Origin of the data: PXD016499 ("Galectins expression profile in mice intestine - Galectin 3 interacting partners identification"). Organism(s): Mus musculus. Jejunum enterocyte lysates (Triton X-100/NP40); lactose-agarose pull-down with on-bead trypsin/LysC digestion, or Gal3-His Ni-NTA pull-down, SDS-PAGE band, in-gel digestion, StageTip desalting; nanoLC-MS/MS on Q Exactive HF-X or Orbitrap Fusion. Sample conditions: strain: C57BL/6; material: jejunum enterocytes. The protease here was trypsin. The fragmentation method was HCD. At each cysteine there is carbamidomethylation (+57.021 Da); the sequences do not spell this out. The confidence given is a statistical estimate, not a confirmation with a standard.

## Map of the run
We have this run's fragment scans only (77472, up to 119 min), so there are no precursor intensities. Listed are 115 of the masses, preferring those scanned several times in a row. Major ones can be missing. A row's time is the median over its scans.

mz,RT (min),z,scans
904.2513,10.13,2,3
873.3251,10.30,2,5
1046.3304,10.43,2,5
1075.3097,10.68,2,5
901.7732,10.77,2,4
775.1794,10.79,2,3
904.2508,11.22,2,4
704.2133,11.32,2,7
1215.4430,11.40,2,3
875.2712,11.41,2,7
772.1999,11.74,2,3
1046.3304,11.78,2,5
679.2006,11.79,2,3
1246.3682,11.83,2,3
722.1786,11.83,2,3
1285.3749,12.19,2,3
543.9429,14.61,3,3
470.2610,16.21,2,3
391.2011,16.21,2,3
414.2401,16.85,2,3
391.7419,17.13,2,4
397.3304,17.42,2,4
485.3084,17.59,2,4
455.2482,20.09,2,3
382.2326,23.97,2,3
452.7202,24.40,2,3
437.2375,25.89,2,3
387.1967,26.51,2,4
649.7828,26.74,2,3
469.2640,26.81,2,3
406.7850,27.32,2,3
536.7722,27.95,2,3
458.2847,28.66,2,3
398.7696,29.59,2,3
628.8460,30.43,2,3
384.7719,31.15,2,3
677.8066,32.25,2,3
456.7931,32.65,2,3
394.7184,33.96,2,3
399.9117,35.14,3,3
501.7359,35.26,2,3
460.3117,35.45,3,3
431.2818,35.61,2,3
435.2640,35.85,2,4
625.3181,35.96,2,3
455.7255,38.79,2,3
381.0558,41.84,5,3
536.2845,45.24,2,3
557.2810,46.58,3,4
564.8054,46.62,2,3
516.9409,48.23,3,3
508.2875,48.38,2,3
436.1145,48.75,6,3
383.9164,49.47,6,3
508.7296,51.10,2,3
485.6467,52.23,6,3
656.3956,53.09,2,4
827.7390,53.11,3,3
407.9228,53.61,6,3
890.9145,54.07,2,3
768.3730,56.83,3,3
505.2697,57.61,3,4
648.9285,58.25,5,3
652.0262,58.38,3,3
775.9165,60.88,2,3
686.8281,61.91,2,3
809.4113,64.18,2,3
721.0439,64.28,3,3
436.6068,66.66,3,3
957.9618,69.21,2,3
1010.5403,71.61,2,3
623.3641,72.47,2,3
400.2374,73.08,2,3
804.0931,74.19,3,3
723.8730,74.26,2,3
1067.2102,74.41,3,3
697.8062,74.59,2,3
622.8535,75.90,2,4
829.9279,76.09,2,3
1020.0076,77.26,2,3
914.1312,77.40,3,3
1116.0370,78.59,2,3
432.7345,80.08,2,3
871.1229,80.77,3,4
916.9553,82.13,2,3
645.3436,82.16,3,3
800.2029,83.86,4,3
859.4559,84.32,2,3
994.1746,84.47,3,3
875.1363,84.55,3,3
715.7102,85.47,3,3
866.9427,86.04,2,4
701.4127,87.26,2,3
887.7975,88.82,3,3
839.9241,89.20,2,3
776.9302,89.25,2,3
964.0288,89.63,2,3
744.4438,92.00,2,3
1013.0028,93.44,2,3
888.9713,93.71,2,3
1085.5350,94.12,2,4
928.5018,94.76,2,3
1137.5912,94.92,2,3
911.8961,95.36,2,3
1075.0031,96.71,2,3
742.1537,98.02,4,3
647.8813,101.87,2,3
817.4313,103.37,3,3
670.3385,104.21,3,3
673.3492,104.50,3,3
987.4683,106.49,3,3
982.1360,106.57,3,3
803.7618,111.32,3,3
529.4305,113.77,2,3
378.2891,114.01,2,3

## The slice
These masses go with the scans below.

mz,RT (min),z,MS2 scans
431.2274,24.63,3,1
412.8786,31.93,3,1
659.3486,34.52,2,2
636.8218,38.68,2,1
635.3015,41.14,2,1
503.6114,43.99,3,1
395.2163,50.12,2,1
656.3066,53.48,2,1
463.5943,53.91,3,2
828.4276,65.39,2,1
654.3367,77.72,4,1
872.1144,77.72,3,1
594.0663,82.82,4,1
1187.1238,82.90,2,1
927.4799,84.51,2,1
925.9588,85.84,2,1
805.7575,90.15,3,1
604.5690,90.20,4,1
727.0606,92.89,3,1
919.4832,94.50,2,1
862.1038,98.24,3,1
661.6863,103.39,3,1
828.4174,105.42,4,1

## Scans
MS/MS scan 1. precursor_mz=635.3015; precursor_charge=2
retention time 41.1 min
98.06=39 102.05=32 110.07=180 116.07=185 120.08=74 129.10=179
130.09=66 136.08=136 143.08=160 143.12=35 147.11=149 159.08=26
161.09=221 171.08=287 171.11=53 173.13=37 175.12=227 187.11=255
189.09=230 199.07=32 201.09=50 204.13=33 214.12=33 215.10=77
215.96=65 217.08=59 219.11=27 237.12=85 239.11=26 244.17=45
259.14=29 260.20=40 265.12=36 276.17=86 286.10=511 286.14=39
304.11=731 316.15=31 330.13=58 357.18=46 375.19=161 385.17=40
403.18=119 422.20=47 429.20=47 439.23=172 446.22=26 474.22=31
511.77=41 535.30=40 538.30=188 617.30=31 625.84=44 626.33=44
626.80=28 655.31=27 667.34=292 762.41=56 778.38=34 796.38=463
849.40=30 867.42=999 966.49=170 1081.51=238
Fragment assignments: y1 at 175.12; y2 at 276.17; y3 at 439.23; y4 at 538.30; y5 at 667.34; y6 at 796.38; y7 at 867.42; y8 at 966.49; y9 at 1081.51; b2 at 189.09; b3 at 304.11; b4 at 403.18; b5 at 474.22; y2-NH3 at 259.14; y3-NH3 at 422.20; y6-H2O at 778.38; y7-H2O at 849.40; b2-H2O at 171.08; b3-H2O at 286.10; b4-H2O at 385.17; a2 at 161.09; a4 at 375.19; a5 at 446.22; int(VA-CO) at 143.12; int(VA) at 171.11; int(DV-CO) at 187.11; int(TD-H2O) at 199.07; int(AE) at 201.09; int(DV) at 215.10; int(TD) at 217.08; int(YT-CO) at 237.12; int(YT) at 265.12; int(DVA) at 286.14; int(TDV) at 316.15; int(AEE) at 330.13; int(VAEE) at 429.20; Imm-E at 102.05; Imm-Y at 136.08
Candidate: STDVAEEVYTR, 99%

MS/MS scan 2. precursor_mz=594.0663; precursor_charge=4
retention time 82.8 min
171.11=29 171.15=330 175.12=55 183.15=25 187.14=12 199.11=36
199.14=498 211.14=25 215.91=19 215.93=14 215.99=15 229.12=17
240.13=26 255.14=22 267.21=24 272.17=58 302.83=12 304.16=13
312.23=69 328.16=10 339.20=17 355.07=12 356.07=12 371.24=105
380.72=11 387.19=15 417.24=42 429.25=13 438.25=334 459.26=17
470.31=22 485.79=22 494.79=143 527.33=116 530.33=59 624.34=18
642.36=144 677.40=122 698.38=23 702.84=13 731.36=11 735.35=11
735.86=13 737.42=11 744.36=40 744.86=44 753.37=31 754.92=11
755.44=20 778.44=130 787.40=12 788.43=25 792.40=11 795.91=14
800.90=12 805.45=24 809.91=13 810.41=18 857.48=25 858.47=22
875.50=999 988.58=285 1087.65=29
Fragment assignments: y1 at 175.12; y2 at 272.17; y3 at 371.24; y4 at 470.31; y5 at 527.33; y6 at 642.36; y7 at 755.44; b3 at 387.19; b11++ at 702.84; b12++ at 753.37; b13++ at 809.91; y2-NH3 at 255.14; y6-H2O at 624.34; y7-H2O at 737.42; b2-H2O at 240.13; b12-H2O++ at 744.36; b12-NH3++ at 744.86; b13-H2O++ at 800.90; b13++ isotope at 810.41
Candidate: EKEYLQTLHFDTLLDGVVPR, 99%

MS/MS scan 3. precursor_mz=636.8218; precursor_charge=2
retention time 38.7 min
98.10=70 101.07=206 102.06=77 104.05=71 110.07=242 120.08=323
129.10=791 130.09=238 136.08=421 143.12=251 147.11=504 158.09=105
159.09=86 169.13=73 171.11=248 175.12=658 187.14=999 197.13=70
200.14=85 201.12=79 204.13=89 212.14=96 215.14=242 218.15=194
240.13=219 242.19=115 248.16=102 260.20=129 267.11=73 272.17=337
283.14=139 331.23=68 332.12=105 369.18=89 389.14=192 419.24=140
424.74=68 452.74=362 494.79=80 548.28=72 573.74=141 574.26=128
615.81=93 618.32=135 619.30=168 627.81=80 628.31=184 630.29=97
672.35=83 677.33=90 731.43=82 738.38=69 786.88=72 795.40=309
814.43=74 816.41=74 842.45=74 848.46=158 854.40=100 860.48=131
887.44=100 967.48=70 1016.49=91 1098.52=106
Fragment assignments: y1 at 175.12; y3 at 419.24; y4 at 548.28; y5 at 677.33; y7++ at 452.74; b2 at 240.13; b3 at 369.18; b7 at 854.40; b8 at 967.48; b9 at 1098.52; y1-NH3 at 158.09; y6-NH3 at 816.41; y7-NH3 at 887.44; y8-NH3 at 1016.49; a1 at 98.10; a2 at 212.14; parent-H2O++ at 627.81; parent-NH3++ at 628.31; Imm-E at 102.06; Imm-M at 104.05
Candidate: (+26.02)-VNEAREELMR, 85%

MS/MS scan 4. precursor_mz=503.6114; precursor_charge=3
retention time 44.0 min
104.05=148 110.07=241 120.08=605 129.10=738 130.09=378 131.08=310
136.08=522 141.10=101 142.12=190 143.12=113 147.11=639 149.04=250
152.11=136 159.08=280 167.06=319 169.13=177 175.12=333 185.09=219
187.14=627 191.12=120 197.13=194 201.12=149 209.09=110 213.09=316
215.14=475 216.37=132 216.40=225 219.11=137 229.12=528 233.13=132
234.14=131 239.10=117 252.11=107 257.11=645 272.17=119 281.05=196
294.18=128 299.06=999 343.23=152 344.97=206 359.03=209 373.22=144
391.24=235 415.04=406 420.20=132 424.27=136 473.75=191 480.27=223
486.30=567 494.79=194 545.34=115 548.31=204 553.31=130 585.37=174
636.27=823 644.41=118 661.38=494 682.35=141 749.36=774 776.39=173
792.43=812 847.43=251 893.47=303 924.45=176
Fragment assignments: y1 at 175.12; y2 at 272.17; y3 at 373.22; y4 at 486.30; y5 at 585.37; b3 at 424.27; b4 at 553.31; b5 at 682.35; b7 at 924.45
Candidate: (+26.02)-RLQEENQVITPR, 30%

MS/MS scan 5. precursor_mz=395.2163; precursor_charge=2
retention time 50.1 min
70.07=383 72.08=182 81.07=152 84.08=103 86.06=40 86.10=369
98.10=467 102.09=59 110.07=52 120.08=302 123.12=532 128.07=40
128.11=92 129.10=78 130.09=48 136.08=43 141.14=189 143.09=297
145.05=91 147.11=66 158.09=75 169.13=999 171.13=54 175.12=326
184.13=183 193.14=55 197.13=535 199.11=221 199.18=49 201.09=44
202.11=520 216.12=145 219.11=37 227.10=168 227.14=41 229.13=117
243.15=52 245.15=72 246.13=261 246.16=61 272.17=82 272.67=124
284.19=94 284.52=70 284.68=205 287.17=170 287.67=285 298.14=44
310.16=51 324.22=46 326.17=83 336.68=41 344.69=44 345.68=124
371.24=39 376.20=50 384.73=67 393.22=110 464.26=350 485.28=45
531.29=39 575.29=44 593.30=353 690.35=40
Fragment assignments: no assignments
Candidate: none found

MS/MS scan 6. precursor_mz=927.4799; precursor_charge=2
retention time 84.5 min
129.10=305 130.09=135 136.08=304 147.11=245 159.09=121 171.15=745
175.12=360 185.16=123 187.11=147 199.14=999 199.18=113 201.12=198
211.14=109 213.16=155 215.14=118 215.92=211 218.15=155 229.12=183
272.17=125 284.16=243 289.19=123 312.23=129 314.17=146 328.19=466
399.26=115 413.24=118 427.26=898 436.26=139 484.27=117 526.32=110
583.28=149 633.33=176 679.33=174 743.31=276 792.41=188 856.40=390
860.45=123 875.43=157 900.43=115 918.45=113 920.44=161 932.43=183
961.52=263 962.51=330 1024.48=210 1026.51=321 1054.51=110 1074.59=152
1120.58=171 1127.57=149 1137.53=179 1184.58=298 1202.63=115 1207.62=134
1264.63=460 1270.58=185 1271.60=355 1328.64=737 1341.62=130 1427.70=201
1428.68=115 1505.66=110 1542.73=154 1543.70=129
Fragment assignments: y1 at 147.11; y2 at 218.15; y3 at 289.19; y4 at 436.26; y5 at 583.28; y6 at 743.31; y7 at 856.40; y9 at 1026.51; y10 at 1127.57; y11 at 1184.58; y12 at 1271.60; y13 at 1328.64; y14 at 1427.70; y15 at 1542.73; b2 at 199.14; b3 at 312.23; b4 at 427.26; b5 at 526.32; y1-H2O at 129.10; y1-NH3 at 130.09; y2-NH3 at 201.12; y6-CH4SO at 679.33; y7-CH4SO at 792.41; y9-CH4SO at 962.51; y11-CH4SO at 1120.58; y13-CH4SO at 1264.63; a2 at 171.15; a4 at 399.26; int(VL-CO) at 185.16; int(VL) at 213.16; int(LD) at 229.12; int(VLD) at 328.19
Candidate: VVLDVGSGTGILCM(+15.99)FAAK, 99%

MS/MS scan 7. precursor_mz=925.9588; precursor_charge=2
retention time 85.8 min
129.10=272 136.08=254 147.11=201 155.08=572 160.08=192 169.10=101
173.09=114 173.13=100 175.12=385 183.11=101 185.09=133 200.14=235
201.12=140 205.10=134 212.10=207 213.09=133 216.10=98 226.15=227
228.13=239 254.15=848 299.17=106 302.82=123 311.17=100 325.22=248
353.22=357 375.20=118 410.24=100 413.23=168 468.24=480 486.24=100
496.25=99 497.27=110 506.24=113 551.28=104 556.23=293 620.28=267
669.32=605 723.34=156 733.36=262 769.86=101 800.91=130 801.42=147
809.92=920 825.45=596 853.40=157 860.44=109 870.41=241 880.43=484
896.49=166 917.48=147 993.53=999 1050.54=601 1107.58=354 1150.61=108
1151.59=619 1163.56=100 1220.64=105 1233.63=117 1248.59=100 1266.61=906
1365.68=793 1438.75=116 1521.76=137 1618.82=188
Fragment assignments: y1 at 175.12; y3 at 375.20; y4 at 506.24; y5 at 620.28; y6 at 733.36; y7 at 880.43; y8++ at 497.27; y9 at 1050.54; y10 at 1151.59; y11 at 1266.61; y12 at 1365.68; y14 at 1521.76; y15 at 1618.82; y15++ at 809.92; y16++ at 860.44; y11-H2O at 1248.59; y15-H2O++ at 800.91; a2 at 205.10; int(PG) at 155.08; int(IN-CO) at 200.14; int(IN) at 228.13; int(PGV) at 254.15; int(PGVV) at 353.22; int(PGVVD) at 468.24; y15-H2O++ isotope at 801.42
Candidate: MTPGVVDTGLFINMAER, 99%

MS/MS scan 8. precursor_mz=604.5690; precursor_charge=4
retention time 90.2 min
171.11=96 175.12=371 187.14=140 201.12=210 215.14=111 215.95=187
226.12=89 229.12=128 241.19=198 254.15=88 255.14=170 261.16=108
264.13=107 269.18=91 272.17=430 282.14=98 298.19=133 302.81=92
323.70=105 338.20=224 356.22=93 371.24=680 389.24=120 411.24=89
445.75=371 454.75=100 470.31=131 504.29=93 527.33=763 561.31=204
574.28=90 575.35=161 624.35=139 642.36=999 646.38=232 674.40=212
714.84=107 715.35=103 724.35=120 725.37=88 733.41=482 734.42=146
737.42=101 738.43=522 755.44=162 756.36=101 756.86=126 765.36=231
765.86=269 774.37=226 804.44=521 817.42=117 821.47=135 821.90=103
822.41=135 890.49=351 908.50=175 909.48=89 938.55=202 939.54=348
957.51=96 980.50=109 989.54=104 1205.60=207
Fragment assignments: y1 at 175.12; y2 at 272.17; y3 at 371.24; y4 at 470.31; y5 at 527.33; y6 at 642.36; y7 at 755.44; b12++ at 774.37; y2-NH3 at 255.14; y7-H2O at 737.42; b2-H2O at 282.14; b11-H2O++ at 714.84; b12-H2O++ at 765.36; b12-NH3++ at 765.86; b13-H2O++ at 821.90; int(TL-CO) at 187.14; int(LD-CO) at 201.12; int(TL) at 215.14; int(LD) at 229.12; b13-H2O++ isotope at 822.41
Candidate: (+42.01)-EKEYLQTLHFDTLLDGVVPR, 35%

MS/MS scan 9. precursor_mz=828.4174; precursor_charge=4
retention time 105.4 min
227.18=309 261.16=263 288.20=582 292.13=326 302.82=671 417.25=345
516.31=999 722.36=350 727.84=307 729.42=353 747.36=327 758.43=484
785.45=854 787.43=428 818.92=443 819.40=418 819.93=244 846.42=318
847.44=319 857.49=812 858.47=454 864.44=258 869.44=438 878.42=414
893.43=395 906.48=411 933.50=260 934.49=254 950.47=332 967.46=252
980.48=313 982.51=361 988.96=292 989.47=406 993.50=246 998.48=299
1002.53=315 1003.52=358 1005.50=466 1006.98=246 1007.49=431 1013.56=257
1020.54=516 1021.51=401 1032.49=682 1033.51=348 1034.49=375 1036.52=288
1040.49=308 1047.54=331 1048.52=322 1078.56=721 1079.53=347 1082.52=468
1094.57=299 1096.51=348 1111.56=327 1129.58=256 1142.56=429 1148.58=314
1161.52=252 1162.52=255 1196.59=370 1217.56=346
Fragment assignments: y2 at 288.20; y10 at 1005.50; y11 at 1142.56; y18++ at 988.96; y19++ at 1032.49; b7 at 758.43; b8 at 857.49; b9 at 1020.54; b24+++ at 878.42; y18-NH3++ at 980.48; b9-H2O at 1002.53
Candidate: HPELPLAVYQVSGEFAMLWHGAQAGAFDLR, 90%

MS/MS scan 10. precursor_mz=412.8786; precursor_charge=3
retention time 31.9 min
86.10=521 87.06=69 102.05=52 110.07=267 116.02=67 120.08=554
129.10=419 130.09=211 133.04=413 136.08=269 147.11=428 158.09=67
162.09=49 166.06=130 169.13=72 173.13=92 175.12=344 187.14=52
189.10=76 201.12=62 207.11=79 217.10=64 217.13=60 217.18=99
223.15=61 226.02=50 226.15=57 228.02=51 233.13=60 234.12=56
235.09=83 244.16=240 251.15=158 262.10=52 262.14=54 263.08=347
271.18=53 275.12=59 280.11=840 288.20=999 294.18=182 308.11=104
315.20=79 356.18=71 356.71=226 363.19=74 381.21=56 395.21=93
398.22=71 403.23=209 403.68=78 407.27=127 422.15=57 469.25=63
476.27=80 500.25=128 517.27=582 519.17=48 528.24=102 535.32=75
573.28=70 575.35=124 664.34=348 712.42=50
Fragment assignments: y1 at 147.11; y2 at 294.18; y3 at 407.27; y5 at 535.32; y1-H2O at 129.10; y1-NH3 at 130.09; a1 at 87.06; Imm-L/I at 86.10; Imm-F at 120.08
Candidate: NGTDKDAGALFK, 90%

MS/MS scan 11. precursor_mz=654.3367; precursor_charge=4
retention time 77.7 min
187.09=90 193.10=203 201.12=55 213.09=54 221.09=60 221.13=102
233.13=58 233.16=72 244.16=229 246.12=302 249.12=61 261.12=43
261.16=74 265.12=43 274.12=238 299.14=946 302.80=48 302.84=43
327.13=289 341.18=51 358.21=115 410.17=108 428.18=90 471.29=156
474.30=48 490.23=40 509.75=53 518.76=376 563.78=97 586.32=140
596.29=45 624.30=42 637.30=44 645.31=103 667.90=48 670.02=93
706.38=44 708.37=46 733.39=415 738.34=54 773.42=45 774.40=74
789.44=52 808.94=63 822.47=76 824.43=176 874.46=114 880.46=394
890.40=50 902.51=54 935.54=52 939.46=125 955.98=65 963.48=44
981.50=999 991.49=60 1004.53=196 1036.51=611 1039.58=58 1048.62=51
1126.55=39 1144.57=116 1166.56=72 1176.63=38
Fragment assignments: y4 at 474.30; y7 at 789.44; y8 at 902.51; y9 at 1039.58; y10 at 1176.63; y13++ at 773.42; y14++ at 808.94; y15++ at 874.46; y16++ at 955.98; y17++ at 1004.53; y17+++ at 670.02; b2 at 221.09; y3-NH3 at 358.21; y12-NH3++ at 708.37; a2 at 193.10
Candidate: GYLCLPYMALQQHHLLSDVTVR, 90%

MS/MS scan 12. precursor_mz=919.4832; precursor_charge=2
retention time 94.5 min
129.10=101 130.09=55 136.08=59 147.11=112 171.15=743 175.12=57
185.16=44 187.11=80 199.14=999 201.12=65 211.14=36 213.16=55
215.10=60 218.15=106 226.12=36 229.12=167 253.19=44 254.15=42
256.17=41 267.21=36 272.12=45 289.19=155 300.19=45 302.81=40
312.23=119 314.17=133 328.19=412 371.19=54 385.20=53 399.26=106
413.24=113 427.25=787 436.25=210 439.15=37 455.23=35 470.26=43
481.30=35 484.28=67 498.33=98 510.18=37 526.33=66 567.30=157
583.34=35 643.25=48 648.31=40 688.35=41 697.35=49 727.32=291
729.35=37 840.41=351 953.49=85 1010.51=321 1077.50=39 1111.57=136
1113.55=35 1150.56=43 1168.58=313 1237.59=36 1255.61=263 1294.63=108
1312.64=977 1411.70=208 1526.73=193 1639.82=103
Against scan 6, the neutral mass is about 15.99 Da lighter. Shared peaks include that scan's b2, b3, b4, y1, y2, y3 and y4. Moved by the same mass: scan 6's y5 to 567.30, y6 to 727.32, y7 to 840.41, y9 to 1010.51, y10 to 1111.57.
Fragment assignments: y1 at 147.11; y2 at 218.15; y3 at 289.19; y4 at 436.25; y5 at 567.30; y6 at 727.32; y7 at 840.41; y8 at 953.49; y9 at 1010.51; y10 at 1111.57; y11 at 1168.58; y12 at 1255.61; y13 at 1312.64; y14 at 1411.70; y15 at 1526.73; y16 at 1639.82; b2 at 199.14; b3 at 312.23; b4 at 427.25; b6 at 583.34; y1-H2O at 129.10; y1-NH3 at 130.09; y2-NH3 at 201.12; y13-H2O at 1294.63; y13-NH3++ at 648.31; y14-H2O++ at 697.35; a2 at 171.15; a4 at 399.26; int(VL-CO) at 185.16; int(DV-CO) at 187.11; int(VL) at 213.16; int(DV) at 215.10; int(LD) at 229.12; int(DVG) at 272.12; int(VLD) at 328.19; int(CMF) at 439.15; int(CMFA) at 510.18
Candidate: VVLDVGSGTGILCMFAAK, 99%

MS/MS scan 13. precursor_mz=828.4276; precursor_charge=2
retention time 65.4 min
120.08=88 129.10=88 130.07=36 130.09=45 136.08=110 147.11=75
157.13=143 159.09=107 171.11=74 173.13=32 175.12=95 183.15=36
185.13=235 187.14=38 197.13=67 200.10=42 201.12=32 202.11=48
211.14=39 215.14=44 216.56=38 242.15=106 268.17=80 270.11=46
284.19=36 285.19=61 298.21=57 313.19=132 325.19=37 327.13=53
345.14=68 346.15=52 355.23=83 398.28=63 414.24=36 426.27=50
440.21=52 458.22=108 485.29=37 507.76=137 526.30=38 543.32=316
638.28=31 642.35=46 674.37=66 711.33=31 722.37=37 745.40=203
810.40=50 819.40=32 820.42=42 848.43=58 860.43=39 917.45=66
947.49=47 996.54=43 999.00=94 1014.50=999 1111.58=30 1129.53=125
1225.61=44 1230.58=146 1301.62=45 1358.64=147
Fragment assignments: y1 at 175.12; y5 at 543.32; y6 at 674.37; y7 at 745.40; y8 at 860.43; y9 at 917.45; y10 at 1014.50; y10++ at 507.76; y11 at 1129.53; y12 at 1230.58; y13 at 1301.62; y14 at 1358.64; b2 at 185.13; b3 at 298.21; b4 at 355.23; b5 at 426.27; b7 at 642.35; y5-NH3 at 526.30; a2 at 157.13; a5 at 398.28; int(IG) at 171.11; int(TI-CO) at 187.14; int(TI-H2O) at 197.13; int(TI) at 215.14; int(IGA) at 242.15; int(DPG) at 270.11; int(GATD) at 345.14
Candidate: ALIGATDPGDAMPGTIR, 99%

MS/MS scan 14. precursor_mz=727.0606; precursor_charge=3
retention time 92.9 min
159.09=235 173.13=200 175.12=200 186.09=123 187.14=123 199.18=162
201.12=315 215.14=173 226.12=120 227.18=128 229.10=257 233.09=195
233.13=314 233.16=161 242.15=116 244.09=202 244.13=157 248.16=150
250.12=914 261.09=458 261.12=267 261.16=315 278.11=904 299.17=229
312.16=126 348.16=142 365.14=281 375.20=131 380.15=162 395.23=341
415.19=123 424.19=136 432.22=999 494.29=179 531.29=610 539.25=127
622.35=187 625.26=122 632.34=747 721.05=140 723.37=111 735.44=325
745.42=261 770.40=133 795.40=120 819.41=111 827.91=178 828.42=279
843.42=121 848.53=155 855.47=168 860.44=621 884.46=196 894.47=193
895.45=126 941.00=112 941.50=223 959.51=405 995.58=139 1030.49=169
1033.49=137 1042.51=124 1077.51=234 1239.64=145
Fragment assignments: y2 at 248.16; y3 at 395.23; y4 at 494.29; y5 at 622.35; y6 at 735.44; y7 at 848.53; y8 at 995.58; y10 at 1239.64; y13++ at 770.40; y14++ at 827.91; y15++ at 884.46; y16++ at 941.00; b2 at 186.09; b3 at 299.17; y14-NH3++ at 819.41; b8-NH3 at 795.40; parent-H2O+++ at 721.05; y14++ isotope at 828.42; y16++ isotope at 941.50
Candidate: QGILLDGDKDEFLLQVFTK, 99%

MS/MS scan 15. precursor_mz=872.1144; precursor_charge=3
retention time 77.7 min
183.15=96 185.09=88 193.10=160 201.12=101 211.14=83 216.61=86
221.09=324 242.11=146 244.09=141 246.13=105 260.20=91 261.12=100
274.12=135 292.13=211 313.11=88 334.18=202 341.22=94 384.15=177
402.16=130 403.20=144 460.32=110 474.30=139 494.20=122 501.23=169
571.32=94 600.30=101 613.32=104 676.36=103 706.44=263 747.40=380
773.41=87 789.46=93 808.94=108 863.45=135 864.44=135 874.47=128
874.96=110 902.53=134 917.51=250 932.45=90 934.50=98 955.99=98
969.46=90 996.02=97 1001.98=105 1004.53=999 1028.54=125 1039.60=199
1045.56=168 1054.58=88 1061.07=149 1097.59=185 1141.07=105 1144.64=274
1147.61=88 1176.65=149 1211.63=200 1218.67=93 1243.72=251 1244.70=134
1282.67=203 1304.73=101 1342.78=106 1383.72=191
Same neutral mass as scan 11, in a different charge state and at about the same time. The peaks in common include that scan's y4, y8, y9, y10, y14++, y15++, y16++ and y17++.
Fragment assignments: y4 at 474.30; y6 at 676.36; y7 at 789.46; y8 at 902.53; y9 at 1039.60; y10 at 1176.65; y11 at 1304.73; y14++ at 808.94; y15++ at 874.47; y16++ at 955.99; y17++ at 1004.53; y18++ at 1061.07; y19++ at 1141.07; b2 at 221.09; b3 at 334.18; b4 at 494.20; y5-H2O at 571.32; y17-NH3++ at 996.02; a2 at 193.10
Candidate: GYLCLPYMALQQHHLLSDVTVR, 99%

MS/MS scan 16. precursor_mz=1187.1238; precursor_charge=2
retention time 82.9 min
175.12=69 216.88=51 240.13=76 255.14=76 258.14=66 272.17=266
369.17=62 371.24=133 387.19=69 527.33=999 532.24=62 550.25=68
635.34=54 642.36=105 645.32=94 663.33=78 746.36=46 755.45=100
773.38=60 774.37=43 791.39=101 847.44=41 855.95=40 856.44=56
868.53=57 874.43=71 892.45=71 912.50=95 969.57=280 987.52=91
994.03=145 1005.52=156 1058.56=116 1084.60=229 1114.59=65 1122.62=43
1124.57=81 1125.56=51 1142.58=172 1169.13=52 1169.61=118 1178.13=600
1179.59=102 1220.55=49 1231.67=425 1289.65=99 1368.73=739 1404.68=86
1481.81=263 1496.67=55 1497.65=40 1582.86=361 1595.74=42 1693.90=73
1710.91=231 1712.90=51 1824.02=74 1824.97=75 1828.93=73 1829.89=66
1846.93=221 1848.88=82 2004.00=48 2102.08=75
Same neutral mass as scan 2, at another charge and at about the same time. Shared peaks include that scan's b3, y1, y2, y3, y5, y6 and y7.
Fragment assignments: y1 at 175.12; y2 at 272.17; y3 at 371.24; y5 at 527.33; y6 at 642.36; y7 at 755.45; y8 at 868.53; y9 at 969.57; y10 at 1084.60; y11 at 1231.67; y12 at 1368.73; y13 at 1481.81; y14 at 1582.86; y15 at 1710.91; y15++ at 855.95; y16++ at 912.50; y17++ at 994.03; y18++ at 1058.56; b2 at 258.14; b3 at 387.19; b4 at 550.25; b5 at 663.33; b6 at 791.39; b7 at 892.45; b8 at 1005.52; b9 at 1142.58; b10 at 1289.65; b10++ at 645.32; b11 at 1404.68; b15 at 1846.93; b18 at 2102.08; y2-NH3 at 255.14; y15-NH3 at 1693.90; y15-NH3++ at 847.44; b2-H2O at 240.13; b3-H2O at 369.17; b4-H2O at 532.24; b6-H2O at 773.38; b6-NH3 at 774.37; b7-H2O at 874.43; b8-H2O at 987.52; b9-H2O at 1124.57; b9-NH3 at 1125.56; b15-H2O at 1828.93; b15-NH3 at 1829.89; a5 at 635.34; a9 at 1114.59; parent-H2O++ at 1178.13
Candidate: EKEYLQTLHFDTLLDGVVPR, 99%

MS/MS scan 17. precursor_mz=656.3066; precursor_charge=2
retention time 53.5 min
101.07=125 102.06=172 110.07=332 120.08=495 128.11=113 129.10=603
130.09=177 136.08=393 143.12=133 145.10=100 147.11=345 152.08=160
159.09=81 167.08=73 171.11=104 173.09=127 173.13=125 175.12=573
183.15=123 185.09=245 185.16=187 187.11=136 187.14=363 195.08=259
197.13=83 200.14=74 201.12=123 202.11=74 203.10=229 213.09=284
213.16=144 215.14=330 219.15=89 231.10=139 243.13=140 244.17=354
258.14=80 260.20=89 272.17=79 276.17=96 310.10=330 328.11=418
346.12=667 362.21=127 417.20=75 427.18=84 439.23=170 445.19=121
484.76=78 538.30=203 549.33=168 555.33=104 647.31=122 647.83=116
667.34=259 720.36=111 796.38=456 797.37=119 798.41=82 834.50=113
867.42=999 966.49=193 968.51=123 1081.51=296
Against scan 1, this peptide measures about 42.01 Da heavier. The peaks in common include that scan's y2, y3, y4, y5, y6, y7, y8 and y9. Moved by the same mass: scan 1's b2 to 231.10, b3 to 346.12, b4 to 445.19.
Fragment assignments: y1 at 175.12; y2 at 276.17; y3 at 439.23; y4 at 538.30; y5 at 667.34; y6 at 796.38; y7 at 867.42; y8 at 966.49; y9 at 1081.51; b2 at 231.10; b3 at 346.12; b4 at 445.19; b2-H2O at 213.09; b3-H2O at 328.11; b4-H2O at 427.18; a1 at 102.06; a2 at 203.10; a4 at 417.20; int(VA-CO) at 143.12; int(VA) at 171.11; Imm-Y at 136.08
Candidate: (+42.01)-STDVAEEVYTR, 80%

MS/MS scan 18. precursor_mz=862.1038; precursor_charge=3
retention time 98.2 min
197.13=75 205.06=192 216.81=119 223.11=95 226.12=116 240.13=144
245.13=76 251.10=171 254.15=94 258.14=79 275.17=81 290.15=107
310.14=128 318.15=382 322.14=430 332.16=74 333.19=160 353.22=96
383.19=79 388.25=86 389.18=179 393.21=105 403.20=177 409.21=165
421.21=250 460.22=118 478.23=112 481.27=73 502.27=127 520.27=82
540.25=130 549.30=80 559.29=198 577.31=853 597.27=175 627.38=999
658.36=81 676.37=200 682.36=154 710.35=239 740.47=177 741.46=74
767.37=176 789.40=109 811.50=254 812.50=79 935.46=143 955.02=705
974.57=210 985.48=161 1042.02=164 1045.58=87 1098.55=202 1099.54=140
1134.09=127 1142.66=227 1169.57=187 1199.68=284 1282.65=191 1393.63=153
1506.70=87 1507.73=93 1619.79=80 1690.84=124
Fragment assignments: y2 at 333.19; y4 at 577.31; y6 at 789.40; y16++ at 985.48; y17++ at 1042.02; y18++ at 1098.55; y19++ at 1134.09; b2 at 205.06; b3 at 318.15; b4 at 389.18; b5 at 502.27; b3-CH4SO at 254.15; a3 at 290.15; int(ISG-H2O) at 240.13; int(ISG) at 258.14; int(PDP) at 310.14; int(VPDP) at 409.21
Candidate: M(+15.99)GLALISGYNLFRDEVPDPFWK, 90%
Probably co-isolated: SYAVVGVPPDVMGIGPAYAIPAALQK (3+), giving b2 at 251.10; y2 at 275.17; b3 at 322.14; y3 at 388.25; b4 at 421.21; b5 at 520.27; y6 at 627.38; b7 at 676.37; y8 at 811.50; y9 at 974.57; y11 at 1142.66; y12 at 1199.68

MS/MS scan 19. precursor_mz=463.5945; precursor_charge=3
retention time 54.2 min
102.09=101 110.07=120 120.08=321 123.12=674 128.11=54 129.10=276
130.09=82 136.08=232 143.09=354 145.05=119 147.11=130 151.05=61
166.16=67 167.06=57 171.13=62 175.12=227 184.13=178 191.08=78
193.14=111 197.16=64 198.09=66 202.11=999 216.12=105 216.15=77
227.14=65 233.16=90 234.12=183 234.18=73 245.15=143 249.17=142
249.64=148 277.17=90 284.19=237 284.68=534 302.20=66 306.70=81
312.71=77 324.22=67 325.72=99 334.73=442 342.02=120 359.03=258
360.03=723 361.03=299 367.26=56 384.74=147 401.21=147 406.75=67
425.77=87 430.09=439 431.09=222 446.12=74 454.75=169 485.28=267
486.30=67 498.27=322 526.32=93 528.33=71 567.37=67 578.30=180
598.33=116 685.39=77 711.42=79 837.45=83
Fragment assignments: y1 at 175.12; y3 at 401.21; y4 at 498.27; y4++ at 249.64; y7 at 837.45; b2 at 277.17; a2 at 249.17; Imm-H at 110.07; Imm-F at 120.08
Candidate: (+26.02)-IHFKPELPPER, 30%

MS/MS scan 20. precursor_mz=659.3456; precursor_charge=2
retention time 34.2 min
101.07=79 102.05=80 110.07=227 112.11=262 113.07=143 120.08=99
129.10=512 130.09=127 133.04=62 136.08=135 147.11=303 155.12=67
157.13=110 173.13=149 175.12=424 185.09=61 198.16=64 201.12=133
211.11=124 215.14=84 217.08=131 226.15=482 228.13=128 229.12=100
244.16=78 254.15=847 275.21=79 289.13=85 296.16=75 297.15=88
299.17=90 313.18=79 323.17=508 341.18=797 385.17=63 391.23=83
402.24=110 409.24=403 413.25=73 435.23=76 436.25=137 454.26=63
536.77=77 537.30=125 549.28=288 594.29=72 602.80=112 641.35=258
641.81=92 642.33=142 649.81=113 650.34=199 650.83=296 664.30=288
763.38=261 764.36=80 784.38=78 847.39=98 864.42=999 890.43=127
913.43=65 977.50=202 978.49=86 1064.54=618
Fragment assignments: y1 at 147.11; y2 at 275.21; y3 at 435.23; y4 at 549.28; y5 at 664.30; y6 at 763.38; y7 at 864.42; y8 at 977.50; y9 at 1064.54; b2 at 254.15; b3 at 341.18; b4 at 454.26; y1-H2O at 129.10; y1-NH3 at 130.09; y7-NH3 at 847.39; b3-H2O at 323.17; b4-H2O at 436.25; b5-H2O at 537.30; a1 at 112.11; a2 at 226.15; a3 at 313.18; parent-H2O++ at 650.34; parent-NH3++ at 650.83; int(SI-CO) at 173.13; int(SI) at 201.12; int(IT) at 215.14; int(CK) at 289.13; Imm-C(cam) at 133.04
Candidate: (+26.02)-INSITVDNCKK, 90%

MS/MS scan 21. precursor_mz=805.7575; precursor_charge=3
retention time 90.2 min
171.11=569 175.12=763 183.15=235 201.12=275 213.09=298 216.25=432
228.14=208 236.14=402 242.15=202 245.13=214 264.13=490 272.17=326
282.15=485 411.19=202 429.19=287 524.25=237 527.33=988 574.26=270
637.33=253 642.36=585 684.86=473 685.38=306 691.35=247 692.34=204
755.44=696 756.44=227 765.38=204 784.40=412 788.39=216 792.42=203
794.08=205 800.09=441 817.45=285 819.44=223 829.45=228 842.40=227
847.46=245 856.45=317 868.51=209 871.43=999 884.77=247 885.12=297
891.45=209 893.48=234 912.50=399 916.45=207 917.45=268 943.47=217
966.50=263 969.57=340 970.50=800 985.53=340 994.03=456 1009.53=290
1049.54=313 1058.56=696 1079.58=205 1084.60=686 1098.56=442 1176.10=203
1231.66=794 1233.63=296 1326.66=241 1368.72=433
Relative to scan 2, the neutral mass is about 42.01 Da heavier. The peaks in common include scan 2's y1, y2, y5, y6 and y7. Shifted by that mass: scan 2's b3 to 429.19.
Fragment assignments: y1 at 175.12; y2 at 272.17; y5 at 527.33; y6 at 642.36; y7 at 755.44; y8 at 868.51; y9 at 969.57; y10 at 1084.60; y11 at 1231.66; y12 at 1368.72; y12++ at 684.86; y16++ at 912.50; y17++ at 994.03; y18++ at 1058.56; b3 at 429.19; y15-NH3++ at 847.46; y17-NH3++ at 985.53; y18-H2O++ at 1049.54; b2-H2O at 282.15; b3-H2O at 411.19; b4-H2O at 574.26; b7-H2O at 916.45; parent-NH3+++ at 800.09; int(LQ) at 242.15
Candidate: (+42.01)-EKEYLQTLHFDTLLDGVVPR, 70%

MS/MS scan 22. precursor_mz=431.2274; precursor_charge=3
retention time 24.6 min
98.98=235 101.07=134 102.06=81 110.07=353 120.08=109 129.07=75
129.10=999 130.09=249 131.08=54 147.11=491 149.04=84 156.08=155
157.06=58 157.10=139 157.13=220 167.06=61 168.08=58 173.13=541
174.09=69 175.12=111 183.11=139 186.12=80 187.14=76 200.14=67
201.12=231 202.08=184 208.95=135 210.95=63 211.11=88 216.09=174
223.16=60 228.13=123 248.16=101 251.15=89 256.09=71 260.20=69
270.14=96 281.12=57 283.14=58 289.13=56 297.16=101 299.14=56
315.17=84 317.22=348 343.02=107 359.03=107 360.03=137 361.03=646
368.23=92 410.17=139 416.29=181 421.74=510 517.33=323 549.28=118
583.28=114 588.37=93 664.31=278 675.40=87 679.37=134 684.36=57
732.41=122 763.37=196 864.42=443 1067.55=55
Compared with scan 20, the neutral mass is about 26.02 Da lighter. Shared peaks include that scan's y1, y4, y5, y6 and y7. Moved by the same mass: that scan's b2 to 228.13, b3 to 315.17.
Fragment assignments: y1 at 147.11; y4 at 549.28; y5 at 664.31; y6 at 763.37; y7 at 864.42; b2 at 228.13; b3 at 315.17; y1-H2O at 129.10; y1-NH3 at 130.09; b2-NH3 at 211.11; b3-H2O at 297.16; a2 at 200.14
Candidate: INSITVDNCKK, 99%

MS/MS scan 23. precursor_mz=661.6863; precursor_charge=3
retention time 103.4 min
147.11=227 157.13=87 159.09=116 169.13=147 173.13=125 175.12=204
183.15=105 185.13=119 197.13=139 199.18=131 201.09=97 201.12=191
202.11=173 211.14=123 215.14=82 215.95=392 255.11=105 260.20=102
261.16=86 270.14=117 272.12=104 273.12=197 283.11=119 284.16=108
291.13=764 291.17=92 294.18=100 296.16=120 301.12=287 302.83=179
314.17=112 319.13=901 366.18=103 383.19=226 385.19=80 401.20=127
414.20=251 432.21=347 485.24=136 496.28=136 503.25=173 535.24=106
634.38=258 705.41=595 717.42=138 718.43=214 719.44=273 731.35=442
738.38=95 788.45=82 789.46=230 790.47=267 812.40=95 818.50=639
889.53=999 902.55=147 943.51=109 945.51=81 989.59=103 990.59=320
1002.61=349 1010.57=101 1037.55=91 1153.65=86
Fragment assignments: y1 at 147.11; y5 at 535.24; y7 at 731.35; y7++ at 366.18; y9 at 943.51; y11 at 1153.65; b3 at 272.12; b8-H2O at 812.40
Candidate: DGVINMSIPIVLPVSADDK, 90%

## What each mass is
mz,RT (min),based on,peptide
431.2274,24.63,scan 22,INSITVDNCKK
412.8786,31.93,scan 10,NGTDKDAGALFK
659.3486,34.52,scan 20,(+26.02)-INSITVDNCKK
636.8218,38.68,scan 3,(+26.02)-VNEAREELMR
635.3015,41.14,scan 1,STDVAEEVYTR
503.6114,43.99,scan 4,(+26.02)-RLQEENQVITPR (only a guess)
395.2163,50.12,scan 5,not assigned
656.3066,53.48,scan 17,(+42.01)-STDVAEEVYTR (uncertain)
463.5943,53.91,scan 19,(+26.02)-IHFKPELPPER (only a guess)
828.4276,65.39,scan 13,ALIGATDPGDAMPGTIR
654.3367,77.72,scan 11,GYLCLPYMALQQHHLLSDVTVR
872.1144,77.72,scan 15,GYLCLPYMALQQHHLLSDVTVR
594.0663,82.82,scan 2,EKEYLQTLHFDTLLDGVVPR
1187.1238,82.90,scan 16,EKEYLQTLHFDTLLDGVVPR
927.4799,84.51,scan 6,VVLDVGSGTGILCM(+15.99)FAAK
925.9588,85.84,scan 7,MTPGVVDTGLFINMAER
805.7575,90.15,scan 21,(+42.01)-EKEYLQTLHFDTLLDGVVPR (uncertain)
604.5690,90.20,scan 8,(+42.01)-EKEYLQTLHFDTLLDGVVPR (only a guess)
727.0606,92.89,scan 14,QGILLDGDKDEFLLQVFTK
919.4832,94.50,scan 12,VVLDVGSGTGILCMFAAK
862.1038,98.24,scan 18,M(+15.99)GLALISGYNLFRDEVPDPFWK
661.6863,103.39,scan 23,DGVINMSIPIVLPVSADDK
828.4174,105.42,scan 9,HPELPLAVYQVSGEFAMLWHGAQAGAFDLR